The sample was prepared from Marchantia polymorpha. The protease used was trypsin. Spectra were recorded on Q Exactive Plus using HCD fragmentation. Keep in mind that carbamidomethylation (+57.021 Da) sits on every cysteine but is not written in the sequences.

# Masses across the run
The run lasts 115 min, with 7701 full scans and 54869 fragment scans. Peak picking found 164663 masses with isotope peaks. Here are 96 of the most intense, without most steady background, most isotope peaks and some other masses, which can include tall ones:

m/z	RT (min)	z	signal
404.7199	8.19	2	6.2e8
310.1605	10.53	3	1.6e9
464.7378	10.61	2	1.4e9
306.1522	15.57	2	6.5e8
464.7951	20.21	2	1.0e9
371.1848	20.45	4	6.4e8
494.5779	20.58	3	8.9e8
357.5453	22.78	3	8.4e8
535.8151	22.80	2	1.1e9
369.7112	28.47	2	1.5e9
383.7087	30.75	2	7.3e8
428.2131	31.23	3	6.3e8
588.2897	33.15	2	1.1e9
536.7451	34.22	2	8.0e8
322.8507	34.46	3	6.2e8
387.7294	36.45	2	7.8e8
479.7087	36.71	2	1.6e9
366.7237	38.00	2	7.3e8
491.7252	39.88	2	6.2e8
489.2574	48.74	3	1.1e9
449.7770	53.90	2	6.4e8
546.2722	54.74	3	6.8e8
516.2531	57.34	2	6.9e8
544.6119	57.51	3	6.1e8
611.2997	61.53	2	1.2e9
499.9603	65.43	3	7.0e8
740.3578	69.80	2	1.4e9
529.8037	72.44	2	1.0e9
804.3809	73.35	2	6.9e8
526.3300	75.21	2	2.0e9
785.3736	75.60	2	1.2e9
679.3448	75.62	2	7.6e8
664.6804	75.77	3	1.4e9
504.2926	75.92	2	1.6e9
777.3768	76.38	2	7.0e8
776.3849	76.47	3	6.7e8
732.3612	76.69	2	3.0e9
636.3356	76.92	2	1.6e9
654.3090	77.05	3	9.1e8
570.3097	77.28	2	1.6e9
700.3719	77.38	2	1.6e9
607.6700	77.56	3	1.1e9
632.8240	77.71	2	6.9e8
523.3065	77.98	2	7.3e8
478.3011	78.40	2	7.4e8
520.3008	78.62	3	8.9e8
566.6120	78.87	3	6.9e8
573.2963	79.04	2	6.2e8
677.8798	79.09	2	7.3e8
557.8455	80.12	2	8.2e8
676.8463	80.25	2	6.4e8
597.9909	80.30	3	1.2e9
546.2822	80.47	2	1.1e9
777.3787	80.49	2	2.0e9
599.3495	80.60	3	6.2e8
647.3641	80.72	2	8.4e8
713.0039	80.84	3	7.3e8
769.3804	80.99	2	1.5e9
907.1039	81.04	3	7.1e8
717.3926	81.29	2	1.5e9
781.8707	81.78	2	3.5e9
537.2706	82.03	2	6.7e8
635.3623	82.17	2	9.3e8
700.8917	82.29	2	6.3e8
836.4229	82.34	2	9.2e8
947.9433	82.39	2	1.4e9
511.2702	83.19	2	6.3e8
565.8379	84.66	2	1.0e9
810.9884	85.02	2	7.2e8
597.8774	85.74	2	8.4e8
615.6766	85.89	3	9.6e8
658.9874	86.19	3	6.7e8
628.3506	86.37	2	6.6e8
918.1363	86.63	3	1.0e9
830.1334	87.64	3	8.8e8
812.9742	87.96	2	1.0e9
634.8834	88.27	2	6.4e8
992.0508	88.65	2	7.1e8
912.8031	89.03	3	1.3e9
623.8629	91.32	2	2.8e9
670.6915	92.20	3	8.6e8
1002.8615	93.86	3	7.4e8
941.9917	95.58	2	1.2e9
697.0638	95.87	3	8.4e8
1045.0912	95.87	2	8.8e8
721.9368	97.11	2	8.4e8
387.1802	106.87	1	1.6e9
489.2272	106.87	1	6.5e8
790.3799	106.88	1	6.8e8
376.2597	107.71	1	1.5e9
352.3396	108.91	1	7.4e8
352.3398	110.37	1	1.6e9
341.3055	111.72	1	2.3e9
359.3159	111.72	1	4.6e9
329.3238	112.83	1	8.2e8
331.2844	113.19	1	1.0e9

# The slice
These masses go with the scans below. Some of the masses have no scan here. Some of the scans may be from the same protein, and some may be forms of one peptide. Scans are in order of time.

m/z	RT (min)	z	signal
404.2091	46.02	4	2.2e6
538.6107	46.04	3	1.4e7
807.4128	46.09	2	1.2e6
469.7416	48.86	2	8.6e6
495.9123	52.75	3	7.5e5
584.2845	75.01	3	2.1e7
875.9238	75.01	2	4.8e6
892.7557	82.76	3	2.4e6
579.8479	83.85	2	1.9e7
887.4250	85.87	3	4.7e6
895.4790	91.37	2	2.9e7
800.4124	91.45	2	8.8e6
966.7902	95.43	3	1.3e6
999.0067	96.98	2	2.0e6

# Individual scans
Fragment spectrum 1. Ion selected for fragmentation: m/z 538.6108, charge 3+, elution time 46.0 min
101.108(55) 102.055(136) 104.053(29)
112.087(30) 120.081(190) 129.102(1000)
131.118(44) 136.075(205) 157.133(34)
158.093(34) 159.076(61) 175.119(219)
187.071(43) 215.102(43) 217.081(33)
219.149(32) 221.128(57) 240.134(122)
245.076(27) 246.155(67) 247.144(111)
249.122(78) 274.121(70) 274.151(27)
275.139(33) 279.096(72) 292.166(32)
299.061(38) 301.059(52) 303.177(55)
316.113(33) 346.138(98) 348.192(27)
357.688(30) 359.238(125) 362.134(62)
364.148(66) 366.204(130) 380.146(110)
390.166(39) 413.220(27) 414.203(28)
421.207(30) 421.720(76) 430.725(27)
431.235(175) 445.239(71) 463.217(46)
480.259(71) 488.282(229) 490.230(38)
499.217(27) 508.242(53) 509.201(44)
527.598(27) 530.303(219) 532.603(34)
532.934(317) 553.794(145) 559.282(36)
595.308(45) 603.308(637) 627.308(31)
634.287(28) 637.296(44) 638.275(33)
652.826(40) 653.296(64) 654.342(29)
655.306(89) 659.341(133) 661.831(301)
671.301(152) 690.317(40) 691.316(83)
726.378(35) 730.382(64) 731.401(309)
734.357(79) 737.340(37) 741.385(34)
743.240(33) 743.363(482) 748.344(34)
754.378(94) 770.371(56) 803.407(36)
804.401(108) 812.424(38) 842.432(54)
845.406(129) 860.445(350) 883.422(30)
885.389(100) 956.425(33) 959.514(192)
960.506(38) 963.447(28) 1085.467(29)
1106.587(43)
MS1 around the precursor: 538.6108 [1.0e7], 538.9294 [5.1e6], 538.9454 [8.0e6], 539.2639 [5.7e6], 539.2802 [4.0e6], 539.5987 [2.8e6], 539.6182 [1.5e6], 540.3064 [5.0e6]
ID: KYDTFVEKDEIAR
Match confidence: 99%
Alternative assignments: none in contention
Assignments:
  175.119 y1
  246.155 y2
  359.238 y3
  488.282 y4
  603.308 y5
  731.401 y6
  366.204 y6++
  860.445 y7
  430.725 y7++
  959.514 y8
  480.259 y8++
  1106.587 y9
  553.794 y9++
  661.831 y11++
  743.363 y12++
  292.166 b2
  508.242 b4
  655.306 b5
  754.378 b6
  883.422 b7
  158.093 y1-NH3
  357.688 y6-NH3++
  842.432 y7-H2O
  421.720 y7-H2O++
  595.308 y10-H2O++
  652.826 y11-H2O++
  734.357 y12-H2O++
  274.151 b2-H2O
  275.139 b2-NH3
  390.166 b3-NH3
  490.230 b4-H2O
  637.296 b5-H2O
  638.275 b5-NH3
  737.340 b6-NH3
  101.108 a1
  627.308 a5
  726.378 a6
  532.603 precursor-H2O+++
  532.934 precursor-NH3+++
  217.081 internal DT
  219.149 internal FV-CO
  221.128 internal TF-CO
  245.076 internal DE
  247.144 internal FV
  249.122 internal TF
  279.096 internal YD
  346.138 internal DTF-H2O
  348.192 internal TFV
  362.134 internal YDT-H2O
  364.148 internal DTF
  380.146 internal YDT
  463.217 internal DTFV
  102.055 Imm-E
  112.087 Imm-R-NH3
  120.081 Imm-F
  136.075 Imm-Y
Likely also present: KYESYVDAEVQQR (3+), giving y2 303.177, b3 421.207, y3 431.235, y4 530.303, y5 659.341, b5 671.301, y6 730.382, b6 770.371, y7 845.406

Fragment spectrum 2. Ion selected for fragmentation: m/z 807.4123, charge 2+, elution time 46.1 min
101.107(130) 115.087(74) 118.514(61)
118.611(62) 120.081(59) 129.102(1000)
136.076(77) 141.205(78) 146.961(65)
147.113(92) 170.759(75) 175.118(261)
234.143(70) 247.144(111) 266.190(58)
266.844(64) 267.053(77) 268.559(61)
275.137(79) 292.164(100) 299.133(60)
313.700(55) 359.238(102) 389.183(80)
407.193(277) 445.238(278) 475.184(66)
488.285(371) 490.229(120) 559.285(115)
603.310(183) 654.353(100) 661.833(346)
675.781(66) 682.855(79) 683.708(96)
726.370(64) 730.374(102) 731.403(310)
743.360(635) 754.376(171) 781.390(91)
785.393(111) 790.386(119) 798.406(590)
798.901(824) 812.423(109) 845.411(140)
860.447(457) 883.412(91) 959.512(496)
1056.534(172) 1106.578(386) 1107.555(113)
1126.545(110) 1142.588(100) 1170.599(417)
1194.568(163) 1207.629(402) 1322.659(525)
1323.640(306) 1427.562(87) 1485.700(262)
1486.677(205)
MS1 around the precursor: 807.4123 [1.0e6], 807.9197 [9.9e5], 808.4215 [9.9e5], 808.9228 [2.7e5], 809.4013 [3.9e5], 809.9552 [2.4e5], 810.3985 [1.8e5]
The same neutral mass as scan 1, at another charge and at about the same time. Shared peaks include that scan's y4, y5, y6, y7, y8, y9, y11++ and y12++.
ID: KYDTFVEKDEIAR
Match confidence: 99%
Alternative assignments: none in contention
Assignments:
  175.118 y1
  359.238 y3
  488.285 y4
  603.310 y5
  731.403 y6
  860.447 y7
  959.512 y8
  1106.578 y9
  1207.629 y10
  1322.659 y11
  661.833 y11++
  1485.700 y12
  743.360 y12++
  292.164 b2
  407.193 b3
  754.376 b6
  883.412 b7
  1126.545 b9
  275.137 b2-NH3
  389.183 b3-H2O
  490.229 b4-H2O
  101.107 a1
  798.406 precursor-H2O++
  798.901 precursor-NH3++
  247.144 internal FV
  120.081 Imm-F
  136.076 Imm-Y

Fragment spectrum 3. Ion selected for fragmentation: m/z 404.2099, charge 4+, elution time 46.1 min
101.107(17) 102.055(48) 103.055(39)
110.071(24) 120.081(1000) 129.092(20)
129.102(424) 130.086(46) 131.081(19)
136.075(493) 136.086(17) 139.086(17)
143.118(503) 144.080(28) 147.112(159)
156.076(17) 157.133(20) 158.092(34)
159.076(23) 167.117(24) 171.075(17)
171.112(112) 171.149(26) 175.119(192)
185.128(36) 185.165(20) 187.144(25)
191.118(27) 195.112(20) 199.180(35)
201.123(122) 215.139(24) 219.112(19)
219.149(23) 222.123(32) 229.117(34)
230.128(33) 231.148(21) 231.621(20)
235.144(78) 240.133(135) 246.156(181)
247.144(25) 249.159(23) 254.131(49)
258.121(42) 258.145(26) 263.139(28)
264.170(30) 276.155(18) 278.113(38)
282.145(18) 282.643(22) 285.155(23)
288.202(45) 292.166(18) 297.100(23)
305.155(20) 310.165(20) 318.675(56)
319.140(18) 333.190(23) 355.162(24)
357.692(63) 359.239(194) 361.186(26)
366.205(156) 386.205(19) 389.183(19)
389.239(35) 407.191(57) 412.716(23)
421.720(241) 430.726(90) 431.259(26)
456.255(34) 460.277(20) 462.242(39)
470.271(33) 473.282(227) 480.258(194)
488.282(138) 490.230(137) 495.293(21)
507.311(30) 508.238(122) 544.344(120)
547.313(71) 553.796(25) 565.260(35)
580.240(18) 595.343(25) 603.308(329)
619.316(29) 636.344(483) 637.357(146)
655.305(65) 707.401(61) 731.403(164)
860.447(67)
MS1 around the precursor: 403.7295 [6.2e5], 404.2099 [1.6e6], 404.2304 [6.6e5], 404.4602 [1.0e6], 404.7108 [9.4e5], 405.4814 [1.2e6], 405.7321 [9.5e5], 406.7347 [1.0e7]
The same neutral mass as scan 1, in a different charge state and at about the same time. Shared peaks include that scan's y4, y5, y6, y6++, y7, y7++, y8++ and y9++.
ID: KYDTFVEKDEIAR
Match confidence: 99%
Alternative assignments: none in contention
Assignments:
  175.119 y1
  246.156 y2
  359.239 y3
  488.282 y4
  603.308 y5
  731.403 y6
  366.205 y6++
  860.447 y7
  430.726 y7++
  480.258 y8++
  553.796 y9++
  292.166 b2
  407.191 b3
  508.238 b4
  655.305 b5
  158.092 y1-NH3
  470.271 y4-H2O
  357.692 y6-NH3++
  421.720 y7-H2O++
  389.183 b3-H2O
  490.230 b4-H2O
  101.107 a1
  264.170 a2
  157.133 internal IA-CO
  185.128 internal IA
  201.123 internal VE-CO
  219.149 internal FV-CO
  229.117 internal VE
  240.133 internal EK-H2O
  247.144 internal FV
  258.145 internal EK
  102.055 Imm-E
  120.081 Imm-F
  136.075 Imm-Y

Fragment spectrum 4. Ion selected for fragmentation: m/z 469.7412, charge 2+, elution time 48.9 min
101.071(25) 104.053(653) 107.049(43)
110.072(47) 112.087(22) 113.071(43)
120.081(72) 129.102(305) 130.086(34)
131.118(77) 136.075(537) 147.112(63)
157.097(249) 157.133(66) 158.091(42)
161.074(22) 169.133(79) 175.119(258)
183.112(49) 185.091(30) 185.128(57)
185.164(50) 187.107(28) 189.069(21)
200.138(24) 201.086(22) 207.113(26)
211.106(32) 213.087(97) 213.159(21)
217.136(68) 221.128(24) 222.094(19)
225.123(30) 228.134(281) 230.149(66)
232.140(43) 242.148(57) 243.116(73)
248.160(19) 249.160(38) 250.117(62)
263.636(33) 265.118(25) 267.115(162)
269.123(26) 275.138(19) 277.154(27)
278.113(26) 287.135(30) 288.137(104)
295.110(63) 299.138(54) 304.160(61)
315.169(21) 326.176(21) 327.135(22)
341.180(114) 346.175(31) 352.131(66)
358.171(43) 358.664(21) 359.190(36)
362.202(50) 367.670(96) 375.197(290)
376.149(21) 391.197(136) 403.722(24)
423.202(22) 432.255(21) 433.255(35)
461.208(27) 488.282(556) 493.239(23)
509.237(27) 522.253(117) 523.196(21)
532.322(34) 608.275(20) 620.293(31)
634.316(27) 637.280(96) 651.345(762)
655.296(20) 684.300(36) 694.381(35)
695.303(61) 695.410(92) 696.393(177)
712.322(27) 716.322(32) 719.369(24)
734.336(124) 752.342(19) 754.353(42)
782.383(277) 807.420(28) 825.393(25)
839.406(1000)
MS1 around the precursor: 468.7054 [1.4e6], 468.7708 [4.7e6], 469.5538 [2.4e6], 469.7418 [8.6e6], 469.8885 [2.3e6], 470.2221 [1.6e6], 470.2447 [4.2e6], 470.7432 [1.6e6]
ID: VGMYLAER
Match confidence: 99%
Alternative assignments: none in contention
Assignments:
  175.119 y1
  304.160 y2
  375.197 y3
  488.282 y4
  651.345 y5
  326.176 y5++
  782.383 y6
  839.406 y7
  157.097 b2
  288.137 b3
  158.091 y1-NH3
  287.135 y2-NH3
  358.171 y3-NH3
  634.316 y5-NH3
  129.102 a2
  157.133 internal LA-CO
  161.074 internal GM-CO
  185.128 internal LA
  189.069 internal GM
  201.086 internal AE
  249.160 internal YL-CO
  267.115 internal MY-CO
  277.154 internal YL
  295.110 internal MY
  352.131 internal GMY
  104.053 Imm-M
  112.087 Imm-R-NH3
  136.075 Imm-Y

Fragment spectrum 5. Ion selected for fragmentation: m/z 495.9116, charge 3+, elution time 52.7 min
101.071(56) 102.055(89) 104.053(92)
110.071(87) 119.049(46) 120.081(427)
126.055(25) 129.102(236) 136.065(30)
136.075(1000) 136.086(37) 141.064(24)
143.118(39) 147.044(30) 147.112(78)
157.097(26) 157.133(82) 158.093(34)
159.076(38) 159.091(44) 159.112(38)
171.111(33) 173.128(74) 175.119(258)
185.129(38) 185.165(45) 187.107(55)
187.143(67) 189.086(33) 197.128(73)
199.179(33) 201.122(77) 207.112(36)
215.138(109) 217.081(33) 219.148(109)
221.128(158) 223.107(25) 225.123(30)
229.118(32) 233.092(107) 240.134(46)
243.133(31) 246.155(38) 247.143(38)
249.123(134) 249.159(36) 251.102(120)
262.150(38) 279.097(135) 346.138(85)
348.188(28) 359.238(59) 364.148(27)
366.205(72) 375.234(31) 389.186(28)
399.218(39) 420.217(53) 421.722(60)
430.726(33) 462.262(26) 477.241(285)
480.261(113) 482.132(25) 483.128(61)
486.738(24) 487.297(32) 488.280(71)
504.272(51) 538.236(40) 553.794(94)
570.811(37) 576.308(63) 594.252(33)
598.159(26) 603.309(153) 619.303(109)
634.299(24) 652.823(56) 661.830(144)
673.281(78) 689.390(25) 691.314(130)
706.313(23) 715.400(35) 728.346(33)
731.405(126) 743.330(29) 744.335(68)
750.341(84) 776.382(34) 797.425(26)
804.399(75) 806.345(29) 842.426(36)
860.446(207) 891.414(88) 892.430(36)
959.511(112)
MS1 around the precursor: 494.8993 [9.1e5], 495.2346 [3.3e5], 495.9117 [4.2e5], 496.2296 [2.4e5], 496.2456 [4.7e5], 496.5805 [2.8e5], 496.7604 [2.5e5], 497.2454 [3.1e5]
Compared with scan 2, the neutral mass is about 128.10 Da lighter. Shared peaks include that scan's y1, y3, y4, y5, y6, y7, y8 and y11++. Moved by the same mass: that scan's b3 to 279.097 (b2 here).
ID: YDTFVEKDEIAR
Match confidence: 99%
Alternative assignments: none in contention
Assignments:
  175.119 y1
  246.155 y2
  359.238 y3
  488.280 y4
  603.309 y5
  731.405 y6
  366.205 y6++
  860.446 y7
  430.726 y7++
  959.511 y8
  480.261 y8++
  553.794 y9++
  661.830 y11++
  279.097 b2
  158.093 y1-NH3
  842.426 y7-H2O
  421.722 y7-H2O++
  652.823 y11-H2O++
  251.102 a2
  157.133 internal IA-CO
  185.129 internal IA
  189.086 internal DT-CO
  201.122 internal VE-CO
  215.138 internal EI-CO
  217.081 internal DT
  219.148 internal FV-CO
  221.128 internal TF-CO
  225.123 internal EI-H2O
  229.118 internal VE
  243.133 internal EI
  247.143 internal FV
  249.123 internal TF
  346.138 internal DTF-H2O
  348.188 internal TFV
  364.148 internal DTF
  102.055 Imm-E
  120.081 Imm-F
  136.075 Imm-Y

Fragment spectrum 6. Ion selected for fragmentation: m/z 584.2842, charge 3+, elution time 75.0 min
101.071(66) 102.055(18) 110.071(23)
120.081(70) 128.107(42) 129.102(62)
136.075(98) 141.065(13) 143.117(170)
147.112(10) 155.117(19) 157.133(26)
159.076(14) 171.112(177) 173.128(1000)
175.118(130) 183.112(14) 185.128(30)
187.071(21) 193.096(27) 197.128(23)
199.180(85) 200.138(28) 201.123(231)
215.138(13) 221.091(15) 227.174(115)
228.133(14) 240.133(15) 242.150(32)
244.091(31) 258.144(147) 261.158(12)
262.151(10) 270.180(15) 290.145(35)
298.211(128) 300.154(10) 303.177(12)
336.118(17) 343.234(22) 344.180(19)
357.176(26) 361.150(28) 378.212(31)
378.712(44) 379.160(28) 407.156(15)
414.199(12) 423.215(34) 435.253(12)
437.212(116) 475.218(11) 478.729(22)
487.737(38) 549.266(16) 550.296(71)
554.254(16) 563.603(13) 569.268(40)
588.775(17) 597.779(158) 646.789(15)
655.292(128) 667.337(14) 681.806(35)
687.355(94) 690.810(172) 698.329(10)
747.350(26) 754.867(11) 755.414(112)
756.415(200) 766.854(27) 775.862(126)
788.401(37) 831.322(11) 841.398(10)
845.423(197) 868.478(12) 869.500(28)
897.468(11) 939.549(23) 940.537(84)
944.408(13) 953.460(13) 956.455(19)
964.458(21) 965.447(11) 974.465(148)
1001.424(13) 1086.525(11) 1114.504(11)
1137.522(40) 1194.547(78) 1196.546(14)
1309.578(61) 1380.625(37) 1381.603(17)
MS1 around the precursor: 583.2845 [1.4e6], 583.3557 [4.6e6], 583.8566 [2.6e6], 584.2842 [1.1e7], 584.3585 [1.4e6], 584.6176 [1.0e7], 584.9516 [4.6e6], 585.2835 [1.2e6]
ID: TVGLADGYEGTHIFDR
Match confidence: 99%
Alternative assignments: none in contention
Assignments:
  175.118 y1
  290.145 y2
  437.212 y3
  550.296 y4
  687.355 y5
  344.180 y5++
  788.401 y6
  845.423 y7
  423.215 y7++
  974.465 y8
  487.737 y8++
  1137.522 y9
  569.268 y9++
  1194.547 y10
  597.779 y10++
  1309.578 y11
  655.292 y11++
  690.810 y12++
  747.350 y13++
  775.862 y14++
  201.123 b2
  258.144 b3
  956.455 y8-H2O
  478.729 y8-H2O++
  588.775 y10-H2O++
  681.806 y12-H2O++
  766.854 y14-H2O++
  183.112 b2-H2O
  240.133 b3-H2O
  173.128 a2
  141.065 internal GT-H2O
  143.117 internal GL-CO
  157.133 internal LA-CO
  159.076 internal GT
  171.112 internal GL
  185.128 internal LA
  187.071 internal AD
  193.096 internal GY-CO
  221.091 internal GY
  242.150 internal GLA
  244.091 internal ADG
  261.158 internal IF
  270.180 internal VGL
  300.154 internal LAD
  336.118 internal DGY
  357.176 internal GLAD
  407.156 internal ADGY
  102.055 Imm-E
  110.071 Imm-H
  120.081 Imm-F
  136.075 Imm-Y

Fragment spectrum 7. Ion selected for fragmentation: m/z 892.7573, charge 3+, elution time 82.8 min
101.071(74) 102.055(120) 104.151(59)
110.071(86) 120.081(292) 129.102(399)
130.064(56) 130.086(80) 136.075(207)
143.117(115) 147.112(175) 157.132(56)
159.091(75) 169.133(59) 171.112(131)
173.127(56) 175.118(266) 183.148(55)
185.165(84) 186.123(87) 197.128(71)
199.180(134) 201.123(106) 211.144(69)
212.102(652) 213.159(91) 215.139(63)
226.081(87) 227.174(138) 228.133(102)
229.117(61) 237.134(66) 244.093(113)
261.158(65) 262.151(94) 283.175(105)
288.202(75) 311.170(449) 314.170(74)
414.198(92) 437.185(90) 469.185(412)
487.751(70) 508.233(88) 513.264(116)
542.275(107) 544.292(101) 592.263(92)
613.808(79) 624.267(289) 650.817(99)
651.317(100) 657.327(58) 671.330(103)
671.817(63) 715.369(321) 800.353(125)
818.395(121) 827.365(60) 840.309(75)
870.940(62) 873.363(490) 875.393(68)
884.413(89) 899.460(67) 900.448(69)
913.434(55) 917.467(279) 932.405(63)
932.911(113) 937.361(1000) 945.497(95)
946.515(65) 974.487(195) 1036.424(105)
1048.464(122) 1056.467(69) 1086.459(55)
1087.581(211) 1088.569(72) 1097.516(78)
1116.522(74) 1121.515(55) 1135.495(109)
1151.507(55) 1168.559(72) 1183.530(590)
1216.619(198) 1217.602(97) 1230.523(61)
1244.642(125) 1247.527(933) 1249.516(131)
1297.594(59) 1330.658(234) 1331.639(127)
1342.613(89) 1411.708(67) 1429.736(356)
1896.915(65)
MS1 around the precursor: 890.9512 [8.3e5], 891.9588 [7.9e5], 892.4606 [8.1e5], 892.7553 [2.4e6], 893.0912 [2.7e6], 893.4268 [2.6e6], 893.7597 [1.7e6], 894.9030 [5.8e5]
ID: KLENGEFVGLENVPNVPGCDWM[Oxidation]R
Match confidence: 99%
Alternative assignments: none in contention
Assignments:
  175.118 y1
  508.233 y3
  840.309 y6
  937.361 y7
  469.185 y7++
  1036.424 y8
  1247.527 y10
  624.267 y10++
  671.330 b6
  818.395 b7
  917.467 b8
  974.487 b9
  487.751 b9++
  1087.581 b10
  544.292 b10++
  1216.619 b11
  1330.658 b12
  1429.736 b13
  715.369 b13++
  873.363 y7-CH4SO
  437.185 y7-CH4SO++
  1183.530 y10-CH4SO
  592.263 y10-CH4SO++
  899.460 b8-H2O
  900.448 b8-NH3
  657.327 b12-NH3++
  1411.708 b13-H2O
  143.117 internal GL-CO
  169.133 internal VP-CO
  171.112 internal GL
  197.128 internal VP
  212.102 internal PN
  226.081 internal EN-H2O
  244.093 internal EN
  311.170 internal NVP
  414.198 internal LENG
  102.055 Imm-E
  120.081 Imm-F
  159.091 Imm-W

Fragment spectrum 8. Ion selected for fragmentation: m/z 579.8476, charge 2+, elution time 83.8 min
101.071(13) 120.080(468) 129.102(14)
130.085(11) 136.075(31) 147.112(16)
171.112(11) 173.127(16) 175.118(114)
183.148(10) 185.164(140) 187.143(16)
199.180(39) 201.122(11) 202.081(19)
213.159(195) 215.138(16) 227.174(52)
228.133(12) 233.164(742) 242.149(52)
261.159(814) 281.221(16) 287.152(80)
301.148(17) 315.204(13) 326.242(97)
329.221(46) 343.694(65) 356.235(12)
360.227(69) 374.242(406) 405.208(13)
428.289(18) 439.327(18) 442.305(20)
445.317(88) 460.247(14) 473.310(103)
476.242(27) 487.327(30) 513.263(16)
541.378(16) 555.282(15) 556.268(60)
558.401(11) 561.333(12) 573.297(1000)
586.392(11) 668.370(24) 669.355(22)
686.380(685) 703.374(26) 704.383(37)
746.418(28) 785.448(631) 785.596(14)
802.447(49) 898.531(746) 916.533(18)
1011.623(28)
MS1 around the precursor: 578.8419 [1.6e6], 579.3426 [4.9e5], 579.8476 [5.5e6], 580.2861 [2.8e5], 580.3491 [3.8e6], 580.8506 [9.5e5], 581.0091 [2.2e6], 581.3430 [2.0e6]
ID: FLLVLPATER
Match confidence: 99%
Alternative assignments: none in contention
Assignments:
  175.118 y1
  405.208 y3
  476.242 y4
  573.297 y5
  287.152 y5++
  686.380 y6
  343.694 y6++
  785.448 y7
  898.531 y8
  1011.623 y9
  261.159 b2
  374.242 b3
  473.310 b4
  586.392 b5
  555.282 y5-H2O
  556.268 y5-NH3
  668.370 y6-H2O
  669.355 y6-NH3
  356.235 b3-H2O
  233.164 a2
  445.317 a4
  558.401 a5
  185.164 internal LV-CO
  199.180 internal LL-CO
  213.159 internal LV
  227.174 internal LL
  326.242 internal LLV
  439.327 internal LLVL
  120.080 Imm-F

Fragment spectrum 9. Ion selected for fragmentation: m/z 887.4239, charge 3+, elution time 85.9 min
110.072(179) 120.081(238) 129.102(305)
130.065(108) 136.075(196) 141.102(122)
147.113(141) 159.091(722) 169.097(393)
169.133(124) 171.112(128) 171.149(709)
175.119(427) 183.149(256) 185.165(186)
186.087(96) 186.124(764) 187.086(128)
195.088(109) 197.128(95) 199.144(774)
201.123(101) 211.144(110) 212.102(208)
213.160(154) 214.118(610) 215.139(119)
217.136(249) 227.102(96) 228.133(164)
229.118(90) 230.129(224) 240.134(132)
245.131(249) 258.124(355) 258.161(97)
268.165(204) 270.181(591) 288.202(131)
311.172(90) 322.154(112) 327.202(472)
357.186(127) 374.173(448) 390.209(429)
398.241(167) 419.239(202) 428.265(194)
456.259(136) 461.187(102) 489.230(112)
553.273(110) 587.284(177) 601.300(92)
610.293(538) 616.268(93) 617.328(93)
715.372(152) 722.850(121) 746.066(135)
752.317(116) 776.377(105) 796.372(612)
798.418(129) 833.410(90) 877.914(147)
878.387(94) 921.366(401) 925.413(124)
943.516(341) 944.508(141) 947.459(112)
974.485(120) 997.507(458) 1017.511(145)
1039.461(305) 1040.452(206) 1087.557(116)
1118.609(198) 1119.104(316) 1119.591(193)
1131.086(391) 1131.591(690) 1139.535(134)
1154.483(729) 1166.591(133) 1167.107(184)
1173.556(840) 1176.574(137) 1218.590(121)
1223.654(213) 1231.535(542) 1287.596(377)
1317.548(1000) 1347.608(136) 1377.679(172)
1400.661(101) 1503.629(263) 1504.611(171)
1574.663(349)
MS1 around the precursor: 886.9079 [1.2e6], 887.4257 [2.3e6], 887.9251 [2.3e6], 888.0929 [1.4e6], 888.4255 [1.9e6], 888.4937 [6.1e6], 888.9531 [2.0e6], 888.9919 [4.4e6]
Compared with scan 7, the neutral mass is about 16.00 Da lighter. Shared peaks include scan 7's b9, b10, b13++ and y1. Shifted by that mass, divided by the ion's charge: that scan's y7 to 921.366, y7++ to 461.187, y10 to 1231.535, y10++ to 616.268.
ID: KLENGEFVGLENVPNVPGCDWMR
Match confidence: 60%
Alternative assignments: none in contention
Assignments:
  175.119 y1
  921.366 y7
  461.187 y7++
  1231.535 y10
  616.268 y10++
  974.485 b9
  1087.557 b10
  715.372 b13++
  120.081 Imm-F
  159.091 Imm-W
Likely also present: NVLAPAVPYLDKPEYVIAQETAEK (3+), giving y1 147.113, b2 214.118, b3 327.202, b4 398.241, y7 776.377, y12 1377.679

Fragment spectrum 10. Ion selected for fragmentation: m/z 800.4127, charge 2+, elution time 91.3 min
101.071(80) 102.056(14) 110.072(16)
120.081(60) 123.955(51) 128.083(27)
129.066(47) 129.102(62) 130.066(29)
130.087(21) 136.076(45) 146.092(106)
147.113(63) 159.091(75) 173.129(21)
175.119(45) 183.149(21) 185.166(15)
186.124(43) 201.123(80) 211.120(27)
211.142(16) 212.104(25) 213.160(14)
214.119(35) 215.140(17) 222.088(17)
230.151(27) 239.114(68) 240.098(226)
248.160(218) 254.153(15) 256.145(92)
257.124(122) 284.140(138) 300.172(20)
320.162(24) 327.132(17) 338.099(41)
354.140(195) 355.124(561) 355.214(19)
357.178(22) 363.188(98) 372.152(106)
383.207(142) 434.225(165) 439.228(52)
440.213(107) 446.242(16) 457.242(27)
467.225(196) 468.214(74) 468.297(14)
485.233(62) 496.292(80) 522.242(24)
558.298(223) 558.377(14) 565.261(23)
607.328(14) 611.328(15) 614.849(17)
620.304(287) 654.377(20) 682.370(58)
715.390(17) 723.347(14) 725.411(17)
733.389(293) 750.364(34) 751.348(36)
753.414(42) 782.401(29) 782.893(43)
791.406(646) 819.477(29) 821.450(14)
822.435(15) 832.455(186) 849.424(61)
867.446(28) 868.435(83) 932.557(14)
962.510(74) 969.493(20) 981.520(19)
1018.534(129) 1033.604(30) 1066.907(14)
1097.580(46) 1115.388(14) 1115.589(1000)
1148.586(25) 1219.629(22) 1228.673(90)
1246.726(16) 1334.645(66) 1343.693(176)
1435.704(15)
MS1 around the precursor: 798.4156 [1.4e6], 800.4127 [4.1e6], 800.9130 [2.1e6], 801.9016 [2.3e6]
ID: QQDLPWVLWADTK
Match confidence: 99%
Alternative assignments: none in contention
Assignments:
  147.113 y1
  248.160 y2
  363.188 y3
  434.225 y4
  620.304 y5
  733.389 y6
  832.455 y7
  1018.534 y8
  1115.589 y9
  558.298 y9++
  1228.673 y10
  1343.693 y11
  257.124 b2
  372.152 b3
  485.233 b4
  129.102 y1-H2O
  130.087 y1-NH3
  230.151 y2-H2O
  1097.580 y9-H2O
  239.114 b2-H2O
  240.098 b2-NH3
  354.140 b3-H2O
  355.124 b3-NH3
  467.225 b4-H2O
  468.214 b4-NH3
  565.261 b5-NH3
  750.364 b6-H2O
  751.348 b6-NH3
  849.424 b7-H2O
  962.510 b8-H2O
  1148.586 b9-H2O
  1219.629 b10-H2O
  1334.645 b11-H2O
  1435.704 b12-H2O
  101.071 a1
  457.242 a4
  791.406 precursor-H2O++
  185.166 internal VL-CO
  213.160 internal VL
  256.145 internal PW-CO
  284.140 internal PW
  300.172 internal LW
  357.178 internal QDL
  383.207 internal PWV
  496.292 internal LPWV
  682.370 internal PWVLW
  159.091 Imm-W

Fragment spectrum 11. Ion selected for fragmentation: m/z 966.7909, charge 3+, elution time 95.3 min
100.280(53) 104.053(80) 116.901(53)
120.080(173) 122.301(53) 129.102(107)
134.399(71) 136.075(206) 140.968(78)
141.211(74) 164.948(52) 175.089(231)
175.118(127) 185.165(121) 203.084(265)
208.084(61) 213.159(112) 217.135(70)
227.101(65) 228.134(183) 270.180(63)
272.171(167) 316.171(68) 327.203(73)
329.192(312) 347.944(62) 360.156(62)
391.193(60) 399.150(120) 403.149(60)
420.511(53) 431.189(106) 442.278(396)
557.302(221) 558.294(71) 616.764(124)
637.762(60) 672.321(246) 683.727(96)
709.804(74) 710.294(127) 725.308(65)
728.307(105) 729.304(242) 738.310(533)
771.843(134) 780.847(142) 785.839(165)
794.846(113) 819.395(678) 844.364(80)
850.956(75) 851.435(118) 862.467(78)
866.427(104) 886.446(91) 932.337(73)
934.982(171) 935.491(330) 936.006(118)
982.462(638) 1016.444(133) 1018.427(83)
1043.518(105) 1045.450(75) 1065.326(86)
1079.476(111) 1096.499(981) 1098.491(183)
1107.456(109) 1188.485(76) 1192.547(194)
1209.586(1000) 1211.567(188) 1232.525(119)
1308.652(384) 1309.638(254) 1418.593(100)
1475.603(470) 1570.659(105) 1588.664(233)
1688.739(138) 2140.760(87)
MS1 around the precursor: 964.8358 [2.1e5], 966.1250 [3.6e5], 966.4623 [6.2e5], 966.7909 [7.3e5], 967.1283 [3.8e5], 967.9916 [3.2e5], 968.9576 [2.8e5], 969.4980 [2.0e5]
ID: AMLDISHTM[Oxidation]TDADGLVLNYFDDLGPR as its M+2 isotope
Match confidence: 90%
Alternative assignments: AMLDISH[Oxidation]TMTDADGLVLNYFDDLGPR as its M+2 isotope, probability 10%
Assignments, assuming the first:
  175.118 y1
  272.171 y2
  329.192 y3
  442.278 y4
  557.302 y5
  672.321 y6
  819.395 y7
  982.462 y8
  1096.499 y9
  1209.586 y10
  1308.652 y11
  203.084 b2
  316.171 b3
  431.189 b4
  1016.444 b9
  1232.525 b11
  616.764 b11++
  1418.593 b13
  709.804 b13++
  1475.603 b14
  738.310 b14++
  794.846 b15++
  1079.476 y9-NH3
  1192.547 y10-NH3
  729.304 b14-H2O++
  1570.659 b15-H2O
  785.839 b15-H2O++
  175.089 a2
  185.165 internal LV-CO
  213.159 internal LV
  228.134 internal LN
  270.180 internal GLV
  327.203 internal VLN
  360.156 internal MLD
  391.193 internal LNY
  104.053 Imm-M
  120.080 Imm-F
  136.075 Imm-Y

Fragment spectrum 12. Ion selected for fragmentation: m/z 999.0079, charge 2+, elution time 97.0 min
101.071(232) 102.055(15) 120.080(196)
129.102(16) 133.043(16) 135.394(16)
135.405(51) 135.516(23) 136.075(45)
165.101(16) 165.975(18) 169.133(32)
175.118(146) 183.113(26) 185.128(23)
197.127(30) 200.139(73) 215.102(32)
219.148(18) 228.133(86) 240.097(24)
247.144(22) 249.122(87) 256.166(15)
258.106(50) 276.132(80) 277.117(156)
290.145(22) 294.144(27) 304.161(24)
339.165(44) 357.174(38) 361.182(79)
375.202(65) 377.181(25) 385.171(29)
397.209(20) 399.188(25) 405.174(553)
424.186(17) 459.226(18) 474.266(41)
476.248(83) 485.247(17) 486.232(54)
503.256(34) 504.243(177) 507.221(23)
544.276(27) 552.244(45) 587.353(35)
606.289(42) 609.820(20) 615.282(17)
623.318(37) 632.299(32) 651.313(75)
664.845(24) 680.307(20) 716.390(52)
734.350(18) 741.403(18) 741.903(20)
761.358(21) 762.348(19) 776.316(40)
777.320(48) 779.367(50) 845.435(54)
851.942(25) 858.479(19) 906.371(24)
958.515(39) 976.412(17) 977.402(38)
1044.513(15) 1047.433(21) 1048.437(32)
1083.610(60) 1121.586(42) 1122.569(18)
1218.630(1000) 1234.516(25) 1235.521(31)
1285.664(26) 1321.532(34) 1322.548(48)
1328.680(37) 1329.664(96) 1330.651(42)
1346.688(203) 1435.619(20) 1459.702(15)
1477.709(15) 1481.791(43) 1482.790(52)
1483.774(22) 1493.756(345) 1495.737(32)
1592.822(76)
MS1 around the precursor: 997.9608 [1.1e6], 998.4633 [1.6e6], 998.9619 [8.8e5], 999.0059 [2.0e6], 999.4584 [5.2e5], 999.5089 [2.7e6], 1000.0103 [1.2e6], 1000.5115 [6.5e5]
ID: FEQVFQPYLEELIADR
Match confidence: 99%
Alternative assignments: none in contention
Assignments:
  175.118 y1
  290.145 y2
  361.182 y3
  474.266 y4
  587.353 y5
  716.390 y6
  845.435 y7
  958.515 y8
  1121.586 y9
  1218.630 y10
  609.820 y10++
  1346.688 y11
  1493.756 y12
  1592.822 y13
  277.117 b2
  405.174 b3
  504.243 b4
  651.313 b5
  779.367 b6
  1328.680 y11-H2O
  1329.664 y11-NH3
  664.845 y11-H2O++
  851.942 y14-H2O++
  486.232 b4-H2O
  761.358 b6-H2O
  762.348 b6-NH3
  249.122 a2
  377.181 a3
  476.248 a4
  623.318 a5
  185.128 internal IA
  200.139 internal QV-CO
  219.148 internal VF-CO
  228.133 internal QV
  240.097 internal EQ-H2O
  247.144 internal VF
  258.106 internal EQ
  276.132 internal FQ
  339.165 internal EQV-H2O
  357.174 internal EQV
  375.202 internal QVF
  503.256 internal QVFQ
  101.071 Imm-Q
  102.055 Imm-E
  120.080 Imm-F
  136.075 Imm-Y

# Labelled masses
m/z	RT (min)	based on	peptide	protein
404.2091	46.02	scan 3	KYDTFVEKDEIAR	Glycosyltransferase (A0A176WIL1)
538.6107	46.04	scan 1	KYDTFVEKDEIAR	Glycosyltransferase (A0A176WIL1)
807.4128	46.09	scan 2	KYDTFVEKDEIAR	Glycosyltransferase (A0A176WIL1)
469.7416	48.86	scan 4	VGMYLAER	Glycosyltransferase (A0A176WIL1)
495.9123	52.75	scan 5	YDTFVEKDEIAR	Glycosyltransferase (A0A176WIL1)
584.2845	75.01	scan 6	TVGLADGYEGTHIFDR	Glycosyltransferase (A0A176WIL1)
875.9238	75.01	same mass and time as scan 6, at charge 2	TVGLADGYEGTHIFDR	Glycosyltransferase (A0A176WIL1)
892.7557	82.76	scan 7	KLENGEFVGLENVPNVPGCDWM[Oxidation]R	Glycosyltransferase (A0A176WIL1)
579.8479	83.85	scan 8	FLLVLPATER	Glycosyltransferase (A0A176WIL1)
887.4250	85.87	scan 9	KLENGEFVGLENVPNVPGCDWMR (uncertain)	Glycosyltransferase (A0A176WIL1), if the peptide is right
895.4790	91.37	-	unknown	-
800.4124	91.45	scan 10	QQDLPWVLWADTK	Glycosyltransferase (A0A176WIL1)
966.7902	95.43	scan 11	AMLDISHTM[Oxidation]TDADGLVLNYFDDLGPR as its M+2 isotope (site uncertain)	Glycosyltransferase (A0A176WIL1)
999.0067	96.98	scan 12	FEQVFQPYLEELIADR	Glycosyltransferase (A0A176WIL1)

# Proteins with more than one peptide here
- Scans 1, 2, 3, 4, 5, 6, 7, 8, 10, 11 and 12: 9 peptides of Glycosyltransferase (AXG93_673s1340, A0A176WIL1). These scans cover residues 46-53, 85-100, 104-119, 177-238, 331-340 and 453-465 of its 513 residues. Scan 9 may belong here too.